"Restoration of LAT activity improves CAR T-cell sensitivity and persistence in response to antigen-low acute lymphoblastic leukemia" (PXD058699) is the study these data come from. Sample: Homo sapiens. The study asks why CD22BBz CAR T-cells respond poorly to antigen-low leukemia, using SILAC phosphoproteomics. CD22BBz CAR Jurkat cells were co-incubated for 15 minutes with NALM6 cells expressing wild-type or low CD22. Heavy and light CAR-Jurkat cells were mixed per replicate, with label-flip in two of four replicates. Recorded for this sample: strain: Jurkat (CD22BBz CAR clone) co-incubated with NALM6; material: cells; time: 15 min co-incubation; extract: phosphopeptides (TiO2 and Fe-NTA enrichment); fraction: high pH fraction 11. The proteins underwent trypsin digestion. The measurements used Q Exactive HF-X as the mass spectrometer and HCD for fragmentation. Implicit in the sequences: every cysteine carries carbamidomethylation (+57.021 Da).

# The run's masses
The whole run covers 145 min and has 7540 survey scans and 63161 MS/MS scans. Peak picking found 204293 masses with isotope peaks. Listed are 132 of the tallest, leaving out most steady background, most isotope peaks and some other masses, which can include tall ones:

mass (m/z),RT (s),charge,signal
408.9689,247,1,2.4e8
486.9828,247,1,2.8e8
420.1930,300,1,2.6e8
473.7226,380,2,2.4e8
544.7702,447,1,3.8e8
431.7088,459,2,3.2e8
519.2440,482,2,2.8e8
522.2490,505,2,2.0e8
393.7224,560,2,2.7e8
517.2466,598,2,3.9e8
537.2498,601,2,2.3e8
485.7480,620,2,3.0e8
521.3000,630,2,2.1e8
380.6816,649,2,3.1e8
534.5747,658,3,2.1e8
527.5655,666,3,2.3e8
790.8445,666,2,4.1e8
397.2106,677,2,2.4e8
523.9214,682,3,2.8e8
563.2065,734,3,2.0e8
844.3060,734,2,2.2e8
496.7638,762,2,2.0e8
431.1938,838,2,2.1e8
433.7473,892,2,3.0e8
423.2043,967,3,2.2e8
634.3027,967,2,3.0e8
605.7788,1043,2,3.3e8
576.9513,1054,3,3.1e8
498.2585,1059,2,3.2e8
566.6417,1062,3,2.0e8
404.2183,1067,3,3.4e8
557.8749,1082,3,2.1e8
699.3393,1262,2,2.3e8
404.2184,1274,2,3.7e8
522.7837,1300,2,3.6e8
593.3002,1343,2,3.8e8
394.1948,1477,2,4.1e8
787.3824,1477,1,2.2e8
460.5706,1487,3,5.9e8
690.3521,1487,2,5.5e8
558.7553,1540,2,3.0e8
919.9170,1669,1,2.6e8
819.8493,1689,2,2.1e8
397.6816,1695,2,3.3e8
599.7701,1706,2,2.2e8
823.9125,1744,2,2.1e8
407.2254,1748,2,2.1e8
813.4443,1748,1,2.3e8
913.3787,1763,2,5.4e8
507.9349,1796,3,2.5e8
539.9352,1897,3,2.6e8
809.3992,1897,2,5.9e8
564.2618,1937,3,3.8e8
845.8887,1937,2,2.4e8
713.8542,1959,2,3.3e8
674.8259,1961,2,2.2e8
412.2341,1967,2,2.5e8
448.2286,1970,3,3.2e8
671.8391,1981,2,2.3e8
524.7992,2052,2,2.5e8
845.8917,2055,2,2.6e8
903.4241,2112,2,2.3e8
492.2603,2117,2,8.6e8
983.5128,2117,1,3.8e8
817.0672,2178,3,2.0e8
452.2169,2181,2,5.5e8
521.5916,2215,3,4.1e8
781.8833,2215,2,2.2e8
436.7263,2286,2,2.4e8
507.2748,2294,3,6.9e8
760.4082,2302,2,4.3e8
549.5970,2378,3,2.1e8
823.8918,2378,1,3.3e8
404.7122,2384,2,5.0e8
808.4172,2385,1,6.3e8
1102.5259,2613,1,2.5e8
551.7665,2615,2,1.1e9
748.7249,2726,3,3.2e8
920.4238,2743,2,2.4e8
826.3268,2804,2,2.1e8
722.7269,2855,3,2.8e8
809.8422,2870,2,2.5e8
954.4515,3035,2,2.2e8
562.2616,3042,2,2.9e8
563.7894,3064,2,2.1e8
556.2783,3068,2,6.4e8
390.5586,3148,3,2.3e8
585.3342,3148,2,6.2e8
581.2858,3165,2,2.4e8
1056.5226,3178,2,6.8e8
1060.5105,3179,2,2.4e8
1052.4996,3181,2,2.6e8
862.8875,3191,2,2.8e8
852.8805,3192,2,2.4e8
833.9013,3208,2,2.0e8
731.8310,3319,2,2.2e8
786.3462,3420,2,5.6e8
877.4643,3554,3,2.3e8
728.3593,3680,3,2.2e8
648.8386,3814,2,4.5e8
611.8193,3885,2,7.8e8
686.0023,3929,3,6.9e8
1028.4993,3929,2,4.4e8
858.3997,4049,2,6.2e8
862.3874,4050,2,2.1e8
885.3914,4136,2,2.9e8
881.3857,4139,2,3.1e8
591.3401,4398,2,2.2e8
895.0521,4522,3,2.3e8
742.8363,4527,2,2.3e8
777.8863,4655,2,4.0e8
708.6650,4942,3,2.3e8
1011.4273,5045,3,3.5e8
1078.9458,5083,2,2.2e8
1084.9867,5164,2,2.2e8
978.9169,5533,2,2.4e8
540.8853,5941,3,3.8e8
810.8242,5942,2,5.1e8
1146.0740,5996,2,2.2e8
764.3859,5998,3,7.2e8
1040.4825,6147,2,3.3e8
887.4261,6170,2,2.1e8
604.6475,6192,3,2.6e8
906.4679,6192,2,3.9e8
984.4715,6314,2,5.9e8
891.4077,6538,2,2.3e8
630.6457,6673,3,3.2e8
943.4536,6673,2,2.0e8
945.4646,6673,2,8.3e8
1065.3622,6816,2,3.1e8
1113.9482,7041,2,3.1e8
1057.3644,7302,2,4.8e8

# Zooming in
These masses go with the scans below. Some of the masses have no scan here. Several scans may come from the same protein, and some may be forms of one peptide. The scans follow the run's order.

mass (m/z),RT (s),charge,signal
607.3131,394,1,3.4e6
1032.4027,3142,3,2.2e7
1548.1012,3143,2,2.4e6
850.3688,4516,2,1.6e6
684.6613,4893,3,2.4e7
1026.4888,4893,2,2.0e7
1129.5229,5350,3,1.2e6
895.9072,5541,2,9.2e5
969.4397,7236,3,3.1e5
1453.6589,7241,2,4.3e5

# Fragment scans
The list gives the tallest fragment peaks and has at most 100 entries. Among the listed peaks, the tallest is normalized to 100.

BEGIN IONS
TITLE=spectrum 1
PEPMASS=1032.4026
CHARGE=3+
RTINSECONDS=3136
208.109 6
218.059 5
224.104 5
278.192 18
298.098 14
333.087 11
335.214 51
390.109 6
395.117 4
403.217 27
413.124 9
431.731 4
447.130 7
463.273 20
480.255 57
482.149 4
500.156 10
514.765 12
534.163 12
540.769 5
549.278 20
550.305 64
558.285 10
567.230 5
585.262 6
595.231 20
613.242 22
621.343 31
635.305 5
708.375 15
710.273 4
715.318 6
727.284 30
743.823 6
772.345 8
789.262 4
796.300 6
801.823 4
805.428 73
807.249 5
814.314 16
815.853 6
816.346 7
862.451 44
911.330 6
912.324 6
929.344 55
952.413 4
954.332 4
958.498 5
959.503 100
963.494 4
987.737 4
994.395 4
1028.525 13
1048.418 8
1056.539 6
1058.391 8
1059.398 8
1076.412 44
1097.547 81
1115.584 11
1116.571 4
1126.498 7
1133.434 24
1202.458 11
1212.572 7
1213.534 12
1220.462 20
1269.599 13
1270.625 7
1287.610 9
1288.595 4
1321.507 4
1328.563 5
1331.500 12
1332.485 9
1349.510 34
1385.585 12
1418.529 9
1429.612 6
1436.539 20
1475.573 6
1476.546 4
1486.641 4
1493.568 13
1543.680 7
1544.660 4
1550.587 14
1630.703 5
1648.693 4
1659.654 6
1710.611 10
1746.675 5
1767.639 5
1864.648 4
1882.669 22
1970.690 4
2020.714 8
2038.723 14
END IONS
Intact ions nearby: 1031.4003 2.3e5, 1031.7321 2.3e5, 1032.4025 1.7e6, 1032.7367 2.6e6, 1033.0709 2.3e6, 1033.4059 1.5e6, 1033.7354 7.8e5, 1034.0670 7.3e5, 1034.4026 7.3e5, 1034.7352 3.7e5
Fragment ions:
* 278.192 = y2
* 335.214 = y3
* 463.273 = y4
* 550.305 = y5
* 621.343 = y6
* 708.375 = y7
* 805.428 = y8
* 403.217 = y8²⁺
* 862.451 = y9
* 431.731 = y9²⁺
* 959.503 = y10
* 480.255 = y10²⁺
* 1126.498 = y11
* 1213.534 = y12
* 1328.563 = y13
* 1385.585 = y14
* 801.823 = y16²⁺
* 1659.654 = y17
* 1746.675 = y18
* 298.098 = b2
* 413.124 = b3
* 500.156 = b4
* 613.242 = b5
* 727.284 = b6
* 814.314 = b7
* 929.344 = b8
* 1076.412 = b9
* 1133.434 = b10
* 1220.462 = b11
* 1349.510 = b12
* 1436.539 = b13
* 1493.568 = b14
* 1550.587 = b15
* 1710.611 = b16
* 1767.639 = b17
* 1882.669 = b18
* 1028.525 = y11-H3PO4
* 514.765 = y11-H3PO4²⁺
* 558.285 = y12-H3PO4²⁺
* 1287.610 = y14-H3PO4
* 395.117 = b3-H2O
* 482.149 = b4-H2O
* 595.231 = b5-H2O
* 796.300 = b7-H2O
* 911.330 = b8-H2O
* 912.324 = b8-NH3
* 1202.458 = b11-H2O
* 1331.500 = b12-H2O
* 1332.485 = b12-NH3
* 1418.529 = b13-H2O
* 1476.546 = b14-NH3
* 1864.648 = b18-H2O
* 2038.723 = b20-H3PO4
* 1048.418 = a9
* 1321.507 = a12
* 218.059 = internal GC
* 333.087 = internal CGD
* 390.109 = internal GCGD
Proposed peptides:
  HCDSINSDFGSESGGCGDSS[Phospho]PGPSASQGPR[Label:13C(6)], probability 99%
From: Serine/threonine-protein kinase Nek9 (NEK9, Q8TD19)

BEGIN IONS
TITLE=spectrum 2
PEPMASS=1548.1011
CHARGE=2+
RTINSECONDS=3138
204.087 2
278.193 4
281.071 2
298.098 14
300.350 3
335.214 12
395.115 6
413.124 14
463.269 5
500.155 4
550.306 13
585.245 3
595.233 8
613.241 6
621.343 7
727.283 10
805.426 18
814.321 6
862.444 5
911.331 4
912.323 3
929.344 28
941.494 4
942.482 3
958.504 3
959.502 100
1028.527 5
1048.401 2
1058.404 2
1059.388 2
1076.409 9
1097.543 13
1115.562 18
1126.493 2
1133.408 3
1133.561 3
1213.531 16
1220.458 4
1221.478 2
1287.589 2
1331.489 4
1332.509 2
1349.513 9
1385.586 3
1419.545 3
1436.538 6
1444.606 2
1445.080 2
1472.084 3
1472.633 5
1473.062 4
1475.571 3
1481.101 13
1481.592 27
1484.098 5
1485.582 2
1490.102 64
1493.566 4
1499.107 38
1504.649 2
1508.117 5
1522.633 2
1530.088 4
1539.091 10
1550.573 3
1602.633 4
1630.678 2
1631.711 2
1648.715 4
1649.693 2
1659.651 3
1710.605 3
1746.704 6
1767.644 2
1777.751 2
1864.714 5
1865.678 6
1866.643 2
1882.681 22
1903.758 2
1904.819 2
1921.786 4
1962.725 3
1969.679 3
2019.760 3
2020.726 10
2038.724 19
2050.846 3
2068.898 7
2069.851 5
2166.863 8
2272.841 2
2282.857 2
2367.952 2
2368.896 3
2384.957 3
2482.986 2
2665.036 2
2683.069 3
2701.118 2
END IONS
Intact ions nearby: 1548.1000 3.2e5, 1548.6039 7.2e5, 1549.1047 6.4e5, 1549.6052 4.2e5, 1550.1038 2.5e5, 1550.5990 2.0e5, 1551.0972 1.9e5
The same neutral mass as scan 1, in a different charge state and at about the same time. Shared peaks include scan 1's y8, y9, y10, y11, y12, y14, y17 and y18.
Fragment ions:
* 278.193 = y2
* 335.214 = y3
* 463.269 = y4
* 550.306 = y5
* 621.343 = y6
* 805.426 = y8
* 862.444 = y9
* 959.502 = y10
* 1126.493 = y11
* 1213.531 = y12
* 1385.586 = y14
* 1602.633 = y16
* 1659.651 = y17
* 1746.704 = y18
* 1962.725 = y20
* 2019.760 = y21
* 2166.863 = y22
* 2368.896 = y24
* 2482.986 = y25
* 2683.069 = y27
* 298.098 = b2
* 413.124 = b3
* 500.155 = b4
* 613.241 = b5
* 727.283 = b6
* 814.321 = b7
* 929.344 = b8
* 1076.409 = b9
* 1220.458 = b11
* 1349.513 = b12
* 1436.538 = b13
* 1493.566 = b14
* 1550.573 = b15
* 1710.605 = b16
* 1767.644 = b17
* 1882.681 = b18
* 1969.679 = b19
* 941.494 = y10-H2O
* 942.482 = y10-NH3
* 1028.527 = y11-H3PO4
* 1115.562 = y12-H3PO4
* 1287.589 = y14-H3PO4
* 1504.649 = y16-H3PO4
* 1648.715 = y18-H3PO4
* 1777.751 = y19-H3PO4
* 1921.786 = y21-H3PO4
* 2068.898 = y22-H3PO4
* 2384.957 = y25-H3PO4
* 2665.036 = y27-H2O
* 395.115 = b3-H2O
* 595.233 = b5-H2O
* 911.331 = b8-H2O
* 912.323 = b8-NH3
* 1058.404 = b9-H2O
* 1059.388 = b9-NH3
* 1331.489 = b12-H2O
* 1475.571 = b14-H2O
* 2038.724 = b20-H3PO4
* 585.245 = a5
* 1499.107 = precursor-H3PO4²⁺
* 1539.091 = precursor-H2O²⁺
Proposed peptides:
  HCDSINSDFGSESGGCGDSS[Phospho]PGPSASQGPR[Label:13C(6)], probability 99%
From: Serine/threonine-protein kinase Nek9 (NEK9, Q8TD19)

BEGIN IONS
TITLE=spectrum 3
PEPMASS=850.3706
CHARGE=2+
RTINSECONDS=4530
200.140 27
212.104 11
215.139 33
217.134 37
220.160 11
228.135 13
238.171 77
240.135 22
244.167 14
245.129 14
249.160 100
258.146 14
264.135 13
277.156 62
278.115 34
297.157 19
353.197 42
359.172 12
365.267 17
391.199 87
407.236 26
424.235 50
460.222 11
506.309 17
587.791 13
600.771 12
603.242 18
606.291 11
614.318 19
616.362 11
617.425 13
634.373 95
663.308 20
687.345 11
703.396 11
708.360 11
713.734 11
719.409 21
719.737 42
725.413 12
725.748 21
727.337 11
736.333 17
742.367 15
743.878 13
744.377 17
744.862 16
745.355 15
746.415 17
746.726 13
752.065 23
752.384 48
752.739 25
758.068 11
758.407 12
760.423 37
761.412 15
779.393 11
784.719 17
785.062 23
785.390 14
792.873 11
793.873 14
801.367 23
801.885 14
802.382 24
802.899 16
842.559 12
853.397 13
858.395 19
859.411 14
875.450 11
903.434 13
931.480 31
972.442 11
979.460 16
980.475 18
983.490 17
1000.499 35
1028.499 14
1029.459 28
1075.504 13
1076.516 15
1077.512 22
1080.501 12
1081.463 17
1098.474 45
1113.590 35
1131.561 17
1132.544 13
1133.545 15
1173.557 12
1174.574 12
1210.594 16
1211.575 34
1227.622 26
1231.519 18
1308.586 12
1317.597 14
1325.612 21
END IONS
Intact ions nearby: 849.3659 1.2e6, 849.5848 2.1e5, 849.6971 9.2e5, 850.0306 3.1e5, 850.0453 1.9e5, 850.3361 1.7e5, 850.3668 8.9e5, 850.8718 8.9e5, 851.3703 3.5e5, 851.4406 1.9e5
Fragment ions:
* 238.171 = y2
* 353.197 = y3
* 424.235 = y4
* 634.373 = y6
* 801.367 = y7
* 858.395 = y8
* 972.442 = y9
* 1029.459 = y10
* 277.156 = b2
* 391.199 = b3
* 220.160 = y2-H2O
* 616.362 = y6-H2O
* 703.396 = y7-H3PO4
* 760.423 = y8-H3PO4
* 931.480 = y10-H3PO4
* 1098.474 = y11-H3PO4
* 1211.575 = y12-H3PO4
* 606.291 = y12-H3PO4²⁺
* 1325.612 = y13-H3PO4
* 663.308 = y13-H3PO4²⁺
* 744.377 = b7-H3PO4
* 249.160 = a2
Proposed peptides:
  IYNIS[Phospho]GNGS[Phospho]PLADSK[Label:2H(4)], probability 99%
From: Borealin (CDCA8, Q53HL2)

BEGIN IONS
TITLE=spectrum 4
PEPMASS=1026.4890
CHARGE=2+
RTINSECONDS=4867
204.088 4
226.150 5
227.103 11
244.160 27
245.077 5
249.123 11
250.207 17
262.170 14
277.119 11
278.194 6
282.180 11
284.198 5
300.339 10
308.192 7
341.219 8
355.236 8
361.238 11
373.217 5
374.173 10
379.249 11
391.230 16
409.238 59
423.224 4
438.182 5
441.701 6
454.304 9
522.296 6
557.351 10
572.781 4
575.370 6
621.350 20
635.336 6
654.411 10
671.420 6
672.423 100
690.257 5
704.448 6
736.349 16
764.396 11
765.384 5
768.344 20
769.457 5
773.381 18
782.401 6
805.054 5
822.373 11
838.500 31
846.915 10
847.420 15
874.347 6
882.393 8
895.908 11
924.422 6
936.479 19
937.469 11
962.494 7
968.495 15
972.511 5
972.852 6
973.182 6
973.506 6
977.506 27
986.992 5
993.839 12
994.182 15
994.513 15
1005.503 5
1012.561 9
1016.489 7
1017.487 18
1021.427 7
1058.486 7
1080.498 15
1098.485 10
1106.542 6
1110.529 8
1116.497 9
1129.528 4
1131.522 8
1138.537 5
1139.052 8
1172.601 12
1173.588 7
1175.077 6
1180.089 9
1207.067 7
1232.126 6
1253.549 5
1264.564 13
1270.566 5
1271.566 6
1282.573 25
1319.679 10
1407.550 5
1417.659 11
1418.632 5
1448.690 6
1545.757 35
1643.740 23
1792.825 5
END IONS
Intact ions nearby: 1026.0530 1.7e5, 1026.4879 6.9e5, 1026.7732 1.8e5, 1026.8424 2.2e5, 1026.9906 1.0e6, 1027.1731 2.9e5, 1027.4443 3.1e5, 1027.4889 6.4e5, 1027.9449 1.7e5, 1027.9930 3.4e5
Fragment ions:
* 250.207 = y2
* 379.249 = y3
* 575.370 = y5
* 672.423 = y6
* 936.479 = y8
* 1110.529 = y10
* 1270.566 = y11
* 1417.659 = y12
* 1643.740 = y14
* 822.373 = y14²⁺
* 895.908 = y15²⁺
* 262.170 = b2
* 409.238 = b3
* 635.336 = b5
* 782.401 = b6
* 1116.497 = b9
* 361.238 = y3-H2O
* 557.351 = y5-H2O
* 654.411 = y6-H2O
* 838.500 = y8-H3PO4
* 1005.503 = y9-H2O
* 1012.561 = y10-H3PO4
* 1172.601 = y11-H3PO4
* 1253.549 = y11-NH3
* 1319.679 = y12-H3PO4
* 1448.690 = y13-H3PO4
* 1545.757 = y14-H3PO4
* 773.381 = y14-H3PO4²⁺
* 846.915 = y15-H3PO4²⁺
* 244.160 = b2-H2O
* 391.230 = b3-H2O
* 764.396 = b6-H2O
* 765.384 = b6-NH3
* 924.422 = b7-H2O
* 1098.485 = b9-H2O
* 1282.573 = b11-H3PO4
* 977.506 = precursor-H3PO4²⁺
* 1017.487 = precursor-H2O²⁺
* 227.103 = internal PE
* 249.123 = internal EF-CO
* 277.119 = internal EF
* 374.173 = internal FPE
* 423.224 = internal PPVE
* 522.296 = internal PPVEV
* 847.420 = y15-H3PO4²⁺ 13C
* 1271.566 = y11 13C
Proposed peptides:
  EK[Label:2H(4)]FPEFCSSPS[Phospho]PPVEVK[Label:2H(4)], probability 99%
From: Integrator complex subunit 3 (INTS3, Q68E01)

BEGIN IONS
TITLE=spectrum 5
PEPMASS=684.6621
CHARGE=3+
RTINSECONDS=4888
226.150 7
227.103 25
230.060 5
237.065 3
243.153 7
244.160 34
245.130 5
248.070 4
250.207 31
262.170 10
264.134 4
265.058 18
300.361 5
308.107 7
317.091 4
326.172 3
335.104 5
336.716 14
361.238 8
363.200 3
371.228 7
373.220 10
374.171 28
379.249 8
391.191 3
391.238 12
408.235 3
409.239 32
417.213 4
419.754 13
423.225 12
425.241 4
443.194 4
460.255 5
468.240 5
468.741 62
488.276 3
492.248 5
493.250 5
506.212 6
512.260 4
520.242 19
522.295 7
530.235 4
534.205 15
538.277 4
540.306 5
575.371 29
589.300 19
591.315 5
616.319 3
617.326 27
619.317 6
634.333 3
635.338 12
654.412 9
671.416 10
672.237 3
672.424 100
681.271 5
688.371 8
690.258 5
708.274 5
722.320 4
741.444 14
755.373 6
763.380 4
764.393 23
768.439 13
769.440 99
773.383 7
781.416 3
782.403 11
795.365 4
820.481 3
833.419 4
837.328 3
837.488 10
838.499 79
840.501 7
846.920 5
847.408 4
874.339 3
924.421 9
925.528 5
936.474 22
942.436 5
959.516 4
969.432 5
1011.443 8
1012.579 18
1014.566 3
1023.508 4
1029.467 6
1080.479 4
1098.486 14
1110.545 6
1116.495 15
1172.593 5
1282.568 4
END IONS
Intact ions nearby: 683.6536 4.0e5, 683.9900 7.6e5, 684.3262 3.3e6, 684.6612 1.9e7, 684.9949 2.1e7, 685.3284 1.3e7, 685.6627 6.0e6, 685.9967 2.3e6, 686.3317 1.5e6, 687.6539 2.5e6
Same neutral mass as scan 4, at another charge and at about the same time. The peaks in common include scan 4's b6, b9, y2, y3, y5, y6, y8 and y10.
Fragment ions:
* 250.207 = y2
* 379.249 = y3
* 575.371 = y5
* 672.424 = y6
* 336.716 = y6²⁺
* 936.474 = y8
* 468.741 = y8²⁺
* 1023.508 = y9
* 512.260 = y9²⁺
* 1110.545 = y10
* 262.170 = b2
* 409.239 = b3
* 635.338 = b5
* 782.403 = b6
* 942.436 = b7
* 1029.467 = b8
* 1116.495 = b9
* 361.238 = y3-H2O
* 654.412 = y6-H2O
* 741.444 = y7-H3PO4
* 371.228 = y7-H3PO4²⁺
* 838.499 = y8-H3PO4
* 419.754 = y8-H3PO4²⁺
* 925.528 = y9-H3PO4
* 1172.593 = y11-H3PO4
* 773.383 = y14-H3PO4²⁺
* 846.920 = y15-H3PO4²⁺
* 244.160 = b2-H2O
* 488.276 = b4-H2O
* 617.326 = b5-H2O
* 764.393 = b6-H2O
* 924.421 = b7-H2O
* 1098.486 = b9-H2O
* 1282.568 = b11-H3PO4
* 227.103 = internal PE
* 230.060 = internal CS-H2O
* 237.065 = internal PS[Phospho]-CO
* 245.130 = internal FP
* 248.070 = internal CS
* 265.058 = internal PS[Phospho]
* 308.107 = internal FC
* 317.091 = internal CSS-H2O
* 326.172 = internal PVE
* 335.104 = internal CSS
* 374.171 = internal FPE
* 423.225 = internal PPVE
* 425.241 = internal PVEV
* 522.295 = internal PPVEV
* 534.205 = internal PEFC
Proposed peptides:
  EK[Label:2H(4)]FPEFCSSPS[Phospho]PPVEVK[Label:2H(4)], probability 99%
From: Integrator complex subunit 3 (INTS3, Q68E01)

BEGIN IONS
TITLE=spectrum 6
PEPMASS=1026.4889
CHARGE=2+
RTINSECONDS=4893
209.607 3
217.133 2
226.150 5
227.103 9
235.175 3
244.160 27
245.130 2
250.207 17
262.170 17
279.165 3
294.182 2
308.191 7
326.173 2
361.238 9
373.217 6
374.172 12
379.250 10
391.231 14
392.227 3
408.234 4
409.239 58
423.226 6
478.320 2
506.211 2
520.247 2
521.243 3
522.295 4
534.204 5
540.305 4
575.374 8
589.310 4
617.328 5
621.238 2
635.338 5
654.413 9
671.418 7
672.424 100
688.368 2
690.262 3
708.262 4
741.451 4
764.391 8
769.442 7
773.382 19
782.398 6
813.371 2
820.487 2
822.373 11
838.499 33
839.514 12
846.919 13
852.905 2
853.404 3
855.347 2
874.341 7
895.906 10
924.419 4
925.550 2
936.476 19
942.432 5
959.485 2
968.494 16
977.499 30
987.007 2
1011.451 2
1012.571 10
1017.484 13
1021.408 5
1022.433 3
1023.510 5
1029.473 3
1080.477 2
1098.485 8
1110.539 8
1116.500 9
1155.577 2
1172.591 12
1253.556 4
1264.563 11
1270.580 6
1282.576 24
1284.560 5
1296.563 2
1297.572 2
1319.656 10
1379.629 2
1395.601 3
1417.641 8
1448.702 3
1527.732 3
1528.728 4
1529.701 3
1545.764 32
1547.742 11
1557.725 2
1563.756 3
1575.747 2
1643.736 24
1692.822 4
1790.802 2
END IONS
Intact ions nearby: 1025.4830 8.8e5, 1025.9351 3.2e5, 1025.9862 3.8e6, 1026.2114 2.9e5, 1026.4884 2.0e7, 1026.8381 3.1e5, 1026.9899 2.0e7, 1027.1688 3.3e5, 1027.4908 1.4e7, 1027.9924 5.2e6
The same precursor as scan 4 and at about the same time. Recurring here: scan 4's y6, y8, y10, y11, y12, y14, y14²⁺ and y15²⁺.
Fragment ions:
* 250.207 = y2
* 379.250 = y3
* 478.320 = y4
* 575.374 = y5
* 672.424 = y6
* 936.476 = y8
* 1023.510 = y9
* 1110.539 = y10
* 1270.580 = y11
* 1417.641 = y12
* 1643.736 = y14
* 822.373 = y14²⁺
* 1790.802 = y15
* 895.906 = y15²⁺
* 262.170 = b2
* 409.239 = b3
* 635.338 = b5
* 782.398 = b6
* 942.432 = b7
* 1029.473 = b8
* 1116.500 = b9
* 361.238 = y3-H2O
* 654.413 = y6-H2O
* 741.451 = y7-H3PO4
* 838.499 = y8-H3PO4
* 1012.571 = y10-H3PO4
* 1172.591 = y11-H3PO4
* 1253.556 = y11-NH3
* 1319.656 = y12-H3PO4
* 1448.702 = y13-H3PO4
* 1545.764 = y14-H3PO4
* 773.382 = y14-H3PO4²⁺
* 813.371 = y14-H2O²⁺
* 1692.822 = y15-H3PO4
* 846.919 = y15-H3PO4²⁺
* 244.160 = b2-H2O
* 391.231 = b3-H2O
* 617.328 = b5-H2O
* 764.391 = b6-H2O
* 924.419 = b7-H2O
* 1011.451 = b8-H2O
* 1098.485 = b9-H2O
* 1282.576 = b11-H3PO4
* 1379.629 = b12-H3PO4
* 1575.747 = b14-H3PO4
* 852.905 = b15-H3PO4²⁺
* 977.499 = precursor-H3PO4²⁺
* 1017.484 = precursor-H2O²⁺
* 217.133 = internal FP-CO
* 227.103 = internal PE
* 245.130 = internal FP
* 294.182 = internal PPV
* 326.173 = internal PVE
* 374.172 = internal FPE
* 423.226 = internal PPVE
* 521.243 = internal FPEF
* 522.295 = internal PPVEV
* 534.204 = internal PEFC
* 621.238 = internal PEFCS
* 708.262 = internal PEFCSS
* 853.404 = b15-H3PO4²⁺ 13C
Proposed peptides:
  EK[Label:2H(4)]FPEFCSSPS[Phospho]PPVEVK[Label:2H(4)], probability 99%
From: Integrator complex subunit 3 (INTS3, Q68E01)

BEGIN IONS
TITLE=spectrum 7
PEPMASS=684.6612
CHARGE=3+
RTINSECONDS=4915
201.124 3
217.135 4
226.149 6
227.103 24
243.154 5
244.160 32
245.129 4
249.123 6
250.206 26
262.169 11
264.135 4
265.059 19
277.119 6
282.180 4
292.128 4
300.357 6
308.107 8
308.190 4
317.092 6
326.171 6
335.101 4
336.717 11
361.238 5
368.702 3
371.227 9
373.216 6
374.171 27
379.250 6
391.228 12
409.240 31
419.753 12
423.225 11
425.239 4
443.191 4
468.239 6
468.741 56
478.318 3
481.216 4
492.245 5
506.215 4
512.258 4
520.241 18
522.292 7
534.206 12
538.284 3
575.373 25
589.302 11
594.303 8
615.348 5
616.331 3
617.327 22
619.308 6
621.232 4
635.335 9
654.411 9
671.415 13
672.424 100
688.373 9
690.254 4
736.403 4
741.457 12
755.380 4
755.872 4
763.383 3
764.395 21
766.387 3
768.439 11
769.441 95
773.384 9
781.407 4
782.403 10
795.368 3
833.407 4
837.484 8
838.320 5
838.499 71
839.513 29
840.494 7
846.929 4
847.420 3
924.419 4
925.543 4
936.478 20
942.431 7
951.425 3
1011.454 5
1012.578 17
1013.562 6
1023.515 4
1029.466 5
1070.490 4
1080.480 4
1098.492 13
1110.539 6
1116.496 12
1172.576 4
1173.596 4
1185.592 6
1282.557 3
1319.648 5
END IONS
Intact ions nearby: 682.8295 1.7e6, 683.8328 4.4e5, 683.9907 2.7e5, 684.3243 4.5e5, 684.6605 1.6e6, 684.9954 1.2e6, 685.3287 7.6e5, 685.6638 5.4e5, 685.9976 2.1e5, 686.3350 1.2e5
The same neutral mass as scan 6, in a different charge state and at about the same time. Recurring here: scan 6's y2, y3, y4, y5, y6, y8, y9 and y10.
Fragment ions:
* 250.206 = y2
* 379.250 = y3
* 478.318 = y4
* 575.373 = y5
* 672.424 = y6
* 336.717 = y6²⁺
* 936.478 = y8
* 468.741 = y8²⁺
* 1023.515 = y9
* 512.258 = y9²⁺
* 1110.539 = y10
* 262.169 = b2
* 409.240 = b3
* 635.335 = b5
* 782.403 = b6
* 942.431 = b7
* 1029.466 = b8
* 1116.496 = b9
* 951.425 = b16²⁺
* 361.238 = y3-H2O
* 654.411 = y6-H2O
* 371.227 = y7-H3PO4²⁺
* 838.499 = y8-H3PO4
* 419.753 = y8-H3PO4²⁺
* 773.384 = y14-H3PO4²⁺
* 244.160 = b2-H2O
* 391.228 = b3-H2O
* 617.327 = b5-H2O
* 764.395 = b6-H2O
* 924.419 = b7-H2O
* 1011.454 = b8-H2O
* 1098.492 = b9-H2O
* 217.135 = internal FP-CO
* 227.103 = internal PE
* 245.129 = internal FP
* 249.123 = internal EF-CO
* 265.059 = internal PS[Phospho]
* 277.119 = internal EF
* 308.107 = internal FC
* 317.092 = internal CSS-H2O
* 326.171 = internal PVE
* 335.101 = internal CSS
* 374.171 = internal FPE
* 423.225 = internal PPVE
* 425.239 = internal PVEV
* 522.292 = internal PPVEV
* 534.206 = internal PEFC
* 621.232 = internal PEFCS
Proposed peptides:
  EK[Label:2H(4)]FPEFCSSPS[Phospho]PPVEVK[Label:2H(4)], probability 99%
From: Integrator complex subunit 3 (INTS3, Q68E01)

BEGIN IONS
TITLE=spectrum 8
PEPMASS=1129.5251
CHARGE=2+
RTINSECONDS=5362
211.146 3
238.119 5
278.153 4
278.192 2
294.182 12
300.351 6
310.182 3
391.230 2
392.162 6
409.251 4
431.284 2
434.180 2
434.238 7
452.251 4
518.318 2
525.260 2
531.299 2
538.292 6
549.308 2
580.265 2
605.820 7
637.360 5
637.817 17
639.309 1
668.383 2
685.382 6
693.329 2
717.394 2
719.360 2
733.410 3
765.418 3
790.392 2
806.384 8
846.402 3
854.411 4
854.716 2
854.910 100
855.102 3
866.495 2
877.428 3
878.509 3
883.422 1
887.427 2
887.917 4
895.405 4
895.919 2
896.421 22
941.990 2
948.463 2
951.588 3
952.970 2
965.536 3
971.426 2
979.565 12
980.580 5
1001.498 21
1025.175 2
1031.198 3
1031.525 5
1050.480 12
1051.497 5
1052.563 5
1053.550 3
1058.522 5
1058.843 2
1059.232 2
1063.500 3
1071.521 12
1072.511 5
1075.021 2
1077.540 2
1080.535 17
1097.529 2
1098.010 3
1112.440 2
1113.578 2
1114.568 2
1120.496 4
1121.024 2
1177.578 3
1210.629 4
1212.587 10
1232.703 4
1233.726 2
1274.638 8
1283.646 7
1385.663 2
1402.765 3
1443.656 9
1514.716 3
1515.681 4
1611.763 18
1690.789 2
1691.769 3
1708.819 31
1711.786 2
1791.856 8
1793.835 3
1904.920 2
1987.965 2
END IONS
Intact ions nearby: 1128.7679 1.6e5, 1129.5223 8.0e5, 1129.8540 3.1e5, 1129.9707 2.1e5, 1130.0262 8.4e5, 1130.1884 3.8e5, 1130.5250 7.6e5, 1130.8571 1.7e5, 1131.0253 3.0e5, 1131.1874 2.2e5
Fragment ions:
* 310.182 = y2
* 409.251 = y3
* 538.292 = y4
* 637.360 = y5
* 765.418 = y6
* 878.509 = y7
* 965.536 = y8
* 1052.563 = y9
* 1212.587 = y10
* 1283.646 = y11
* 1443.656 = y12
* 1514.716 = y13
* 1611.763 = y14
* 806.384 = y14²⁺
* 1708.819 = y15
* 854.910 = y15²⁺
* 1050.480 = y18²⁺
* 1690.789 = y15-H2O
* 1691.769 = y15-NH3
* 846.402 = y15-NH3²⁺
* 1791.856 = y16-H3PO4
* 896.421 = y16-H3PO4²⁺
* 1904.920 = y17-H3PO4
* 952.970 = y17-H3PO4²⁺
* 1001.498 = y18-H3PO4²⁺
* 238.119 = b3-H2O
* 452.251 = b5-H3PO4
* 549.308 = b6-H3PO4
* 717.394 = b8-H3PO4
* 877.428 = b9-H3PO4
* 948.463 = b10-H3PO4
* 1080.535 = precursor-H3PO4²⁺
* 1120.496 = precursor-H2O²⁺
* 1121.024 = precursor-NH3²⁺
* 211.146 = internal PL
* 392.162 = internal PLT[Phospho]
Proposed peptides:
  GTPLT[Phospho]PPACACSSLQVEVER[Label:13C(6)], probability 99%
From: Serine/threonine-protein kinase Nek9 (NEK9, Q8TD19)

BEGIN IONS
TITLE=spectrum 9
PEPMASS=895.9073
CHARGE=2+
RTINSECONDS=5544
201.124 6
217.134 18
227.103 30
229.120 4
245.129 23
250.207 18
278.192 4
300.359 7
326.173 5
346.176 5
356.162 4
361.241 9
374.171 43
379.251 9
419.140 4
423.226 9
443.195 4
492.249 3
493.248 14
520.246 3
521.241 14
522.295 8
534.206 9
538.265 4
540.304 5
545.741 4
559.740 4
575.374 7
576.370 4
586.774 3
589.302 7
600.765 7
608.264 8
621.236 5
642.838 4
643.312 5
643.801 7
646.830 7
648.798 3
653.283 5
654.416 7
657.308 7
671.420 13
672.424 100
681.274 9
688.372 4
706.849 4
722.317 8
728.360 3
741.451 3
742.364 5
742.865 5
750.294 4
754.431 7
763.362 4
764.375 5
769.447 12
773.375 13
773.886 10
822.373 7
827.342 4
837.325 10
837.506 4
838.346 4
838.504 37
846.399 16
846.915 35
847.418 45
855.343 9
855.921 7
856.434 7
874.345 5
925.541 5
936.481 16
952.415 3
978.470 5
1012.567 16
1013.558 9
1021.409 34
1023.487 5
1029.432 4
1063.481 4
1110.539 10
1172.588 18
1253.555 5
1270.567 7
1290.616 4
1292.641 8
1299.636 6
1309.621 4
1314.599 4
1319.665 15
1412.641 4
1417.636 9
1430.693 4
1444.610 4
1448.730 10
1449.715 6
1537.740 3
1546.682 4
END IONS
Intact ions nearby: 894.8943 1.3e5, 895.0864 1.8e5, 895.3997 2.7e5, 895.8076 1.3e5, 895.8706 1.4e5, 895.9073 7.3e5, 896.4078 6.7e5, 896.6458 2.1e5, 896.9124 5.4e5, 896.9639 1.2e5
Relative to scan 7, the neutral mass is about 261.16 Da lighter. The peaks in common include that scan's y2, y3, y5, y6, y8 and y10. Shifted by that mass: scan 7's b5 to 374.171 (b3 here), b6 to 521.241 (b4 here), b7 to 681.274 (b5 here), b9 to 855.343 (b7 here).
Fragment ions:
* 250.207 = y2
* 379.251 = y3
* 575.374 = y5
* 672.424 = y6
* 936.481 = y8
* 1110.539 = y10
* 1270.567 = y11
* 1417.636 = y12
* 1546.682 = y13
* 822.373 = y14²⁺
* 245.129 = b2
* 374.171 = b3
* 521.241 = b4
* 681.274 = b5
* 855.343 = b7
* 361.241 = y3-H2O
* 654.416 = y6-H2O
* 741.451 = y7-H3PO4
* 838.504 = y8-H3PO4
* 925.541 = y9-H3PO4
* 1012.567 = y10-H3PO4
* 1172.588 = y11-H3PO4
* 1253.555 = y11-NH3
* 1319.665 = y12-H3PO4
* 773.375 = y14-H3PO4²⁺
* 356.162 = b3-H2O
* 750.294 = b6-H2O
* 837.325 = b7-H2O
* 1021.409 = b9-H3PO4
* 1314.599 = b12-H3PO4
* 217.134 = a2
* 346.176 = a3
* 493.248 = a4
* 827.342 = a7
* 846.915 = precursor-H3PO4²⁺
* 201.124 = internal VE-CO
* 227.103 = internal PE
* 229.120 = internal VE
* 326.173 = internal PVE
* 423.226 = internal PPVE
* 522.295 = internal PPVEV
* 534.206 = internal PEFC
* 621.236 = internal PEFCS
* 847.418 = precursor-H3PO4²⁺ 13C
Proposed peptides:
  FPEFCSSPS[Phospho]PPVEVK[Label:2H(4)], probability 99%
From: Integrator complex subunit 3 (INTS3, Q68E01)

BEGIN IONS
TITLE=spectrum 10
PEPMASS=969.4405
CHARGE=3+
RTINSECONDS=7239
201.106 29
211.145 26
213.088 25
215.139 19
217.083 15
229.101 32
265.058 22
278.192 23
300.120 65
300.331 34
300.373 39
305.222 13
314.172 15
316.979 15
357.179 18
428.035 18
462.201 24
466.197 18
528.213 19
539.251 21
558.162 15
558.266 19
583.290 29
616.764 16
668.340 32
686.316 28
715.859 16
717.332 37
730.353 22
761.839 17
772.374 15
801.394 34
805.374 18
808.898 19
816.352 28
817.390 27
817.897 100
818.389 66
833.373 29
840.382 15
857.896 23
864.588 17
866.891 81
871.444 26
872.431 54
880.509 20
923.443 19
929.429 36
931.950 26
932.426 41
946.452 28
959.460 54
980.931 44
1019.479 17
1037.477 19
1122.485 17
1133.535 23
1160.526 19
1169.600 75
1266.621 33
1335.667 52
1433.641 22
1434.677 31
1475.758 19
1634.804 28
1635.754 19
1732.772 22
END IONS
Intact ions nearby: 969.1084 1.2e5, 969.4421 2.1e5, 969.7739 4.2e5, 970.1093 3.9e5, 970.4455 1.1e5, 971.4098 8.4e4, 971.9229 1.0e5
Fragment ions:
* 583.290 = y5
* 730.353 = y6
* 801.394 = y7
* 872.431 = y8
* 959.460 = y9
* 1169.600 = y11
* 1433.641 = y13
* 717.332 = y13²⁺
* 1732.772 = y16
* 866.891 = y16²⁺
* 980.931 = y18²⁺
* 1037.477 = y19²⁺
* 833.373 = b7
* 946.452 = b8
* 1335.667 = y13-H3PO4
* 668.340 = y13-H3PO4²⁺
* 1634.804 = y16-H3PO4
* 817.897 = y16-H3PO4²⁺
* 931.950 = y18-H3PO4²⁺
* 539.251 = b5-H2O
* 816.352 = b7-NH3
* 929.429 = b8-NH3
* 215.139 = a2
* 805.374 = a7
* 201.106 = internal PM-CO
* 211.145 = internal IP
* 213.088 = internal PD
* 217.083 = internal SE
* 229.101 = internal PM
* 265.058 = internal PS[Phospho]
* 300.120 = internal PDS
* 357.179 = internal LEN
* 462.201 = internal NAEF
* 528.213 = internal PMPDS
Proposed peptides:
  ELENAEFIPMPDSPS[Phospho]PLSAAFSESEK[Label:2H(4)], probability 90%
From: Serine/threonine-protein kinase Nek9 (NEK9, Q8TD19)

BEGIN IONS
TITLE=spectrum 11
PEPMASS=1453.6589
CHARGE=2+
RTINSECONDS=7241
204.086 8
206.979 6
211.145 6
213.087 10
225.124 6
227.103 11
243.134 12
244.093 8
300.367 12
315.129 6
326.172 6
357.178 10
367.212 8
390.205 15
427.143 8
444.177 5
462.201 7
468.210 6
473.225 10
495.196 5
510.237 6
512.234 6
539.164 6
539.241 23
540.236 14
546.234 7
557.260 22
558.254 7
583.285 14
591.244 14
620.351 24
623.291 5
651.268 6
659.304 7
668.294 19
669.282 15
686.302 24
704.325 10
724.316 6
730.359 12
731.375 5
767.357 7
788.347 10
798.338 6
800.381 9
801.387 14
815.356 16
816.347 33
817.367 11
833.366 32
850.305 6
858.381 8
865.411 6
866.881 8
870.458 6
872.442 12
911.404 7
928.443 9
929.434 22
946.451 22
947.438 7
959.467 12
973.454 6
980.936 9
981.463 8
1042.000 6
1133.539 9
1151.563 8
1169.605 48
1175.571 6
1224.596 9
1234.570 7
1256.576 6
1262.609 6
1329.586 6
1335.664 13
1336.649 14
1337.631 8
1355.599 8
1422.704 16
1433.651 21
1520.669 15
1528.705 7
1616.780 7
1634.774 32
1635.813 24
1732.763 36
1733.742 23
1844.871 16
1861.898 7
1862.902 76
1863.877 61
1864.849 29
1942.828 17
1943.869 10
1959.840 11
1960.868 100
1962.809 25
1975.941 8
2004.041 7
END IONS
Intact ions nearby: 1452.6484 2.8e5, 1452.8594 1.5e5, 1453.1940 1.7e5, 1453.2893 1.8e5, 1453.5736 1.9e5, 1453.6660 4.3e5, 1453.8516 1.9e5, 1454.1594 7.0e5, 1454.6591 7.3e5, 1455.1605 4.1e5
The same neutral mass as scan 10, in a different charge state and at about the same time. Recurring here: scan 10's y7, y8, y9, y11, y13, y16, y16²⁺ and y18²⁺.
Fragment ions:
* 367.212 = y3
* 583.285 = y5
* 730.359 = y6
* 801.387 = y7
* 872.442 = y8
* 959.467 = y9
* 1169.605 = y11
* 1433.651 = y13
* 1520.669 = y14
* 1732.763 = y16
* 866.881 = y16²⁺
* 1960.868 = y18
* 980.936 = y18²⁺
* 243.134 = b2
* 557.260 = b5
* 686.302 = b6
* 833.366 = b7
* 946.451 = b8
* 1335.664 = y13-H3PO4
* 1422.704 = y14-H3PO4
* 1634.774 = y16-H3PO4
* 858.381 = y16-NH3²⁺
* 1862.902 = y18-H3PO4
* 1942.828 = y18-H2O
* 1975.941 = y19-H3PO4
* 225.124 = b2-H2O
* 468.210 = b4-H2O
* 539.241 = b5-H2O
* 540.236 = b5-NH3
* 668.294 = b6-H2O
* 669.282 = b6-NH3
* 815.356 = b7-H2O
* 816.347 = b7-NH3
* 928.443 = b8-H2O
* 929.434 = b8-NH3
* 211.145 = internal IP
* 213.087 = internal PD
* 244.093 = internal EN
* 315.129 = internal ENA
* 357.178 = internal LEN
* 390.205 = internal EFI
* 462.201 = internal NAEF
Proposed peptides:
  ELENAEFIPMPDSPS[Phospho]PLSAAFSESEK[Label:2H(4)], probability 98%
From: Serine/threonine-protein kinase Nek9 (NEK9, Q8TD19)

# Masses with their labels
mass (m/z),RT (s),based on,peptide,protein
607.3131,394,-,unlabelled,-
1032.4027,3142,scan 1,HCDSINSDFGSESGGCGDSS[Phospho]PGPSASQGPR[Label:13C(6)],NEK9
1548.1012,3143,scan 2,HCDSINSDFGSESGGCGDSS[Phospho]PGPSASQGPR[Label:13C(6)],NEK9
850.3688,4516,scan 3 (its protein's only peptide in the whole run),IYNIS[Phospho]GNGS[Phospho]PLADSK[Label:2H(4)],CDCA8 (rests on one peptide)
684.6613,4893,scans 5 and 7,EK[Label:2H(4)]FPEFCSSPS[Phospho]PPVEVK[Label:2H(4)],INTS3
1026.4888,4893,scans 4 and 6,EK[Label:2H(4)]FPEFCSSPS[Phospho]PPVEVK[Label:2H(4)],INTS3
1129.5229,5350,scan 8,GTPLT[Phospho]PPACACSSLQVEVER[Label:13C(6)],NEK9
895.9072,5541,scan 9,FPEFCSSPS[Phospho]PPVEVK[Label:2H(4)],INTS3
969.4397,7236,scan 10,ELENAEFIPMPDSPS[Phospho]PLSAAFSESEK[Label:2H(4)],NEK9
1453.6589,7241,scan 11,ELENAEFIPMPDSPS[Phospho]PLSAAFSESEK[Label:2H(4)],NEK9

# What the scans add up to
- Scans 1, 2, 8, 10 and 11: 3 peptides of Serine/threonine-protein kinase Nek9 (NEK9, Q8TD19). These scans cover residues 10-39, 815-840 and 882-901 of its 979 residues.
- Scans 4, 5, 6, 7 and 9: 2 peptides of Integrator complex subunit 3 (INTS3, Q68E01). These scans cover residues 492-508 of its 1043 residues.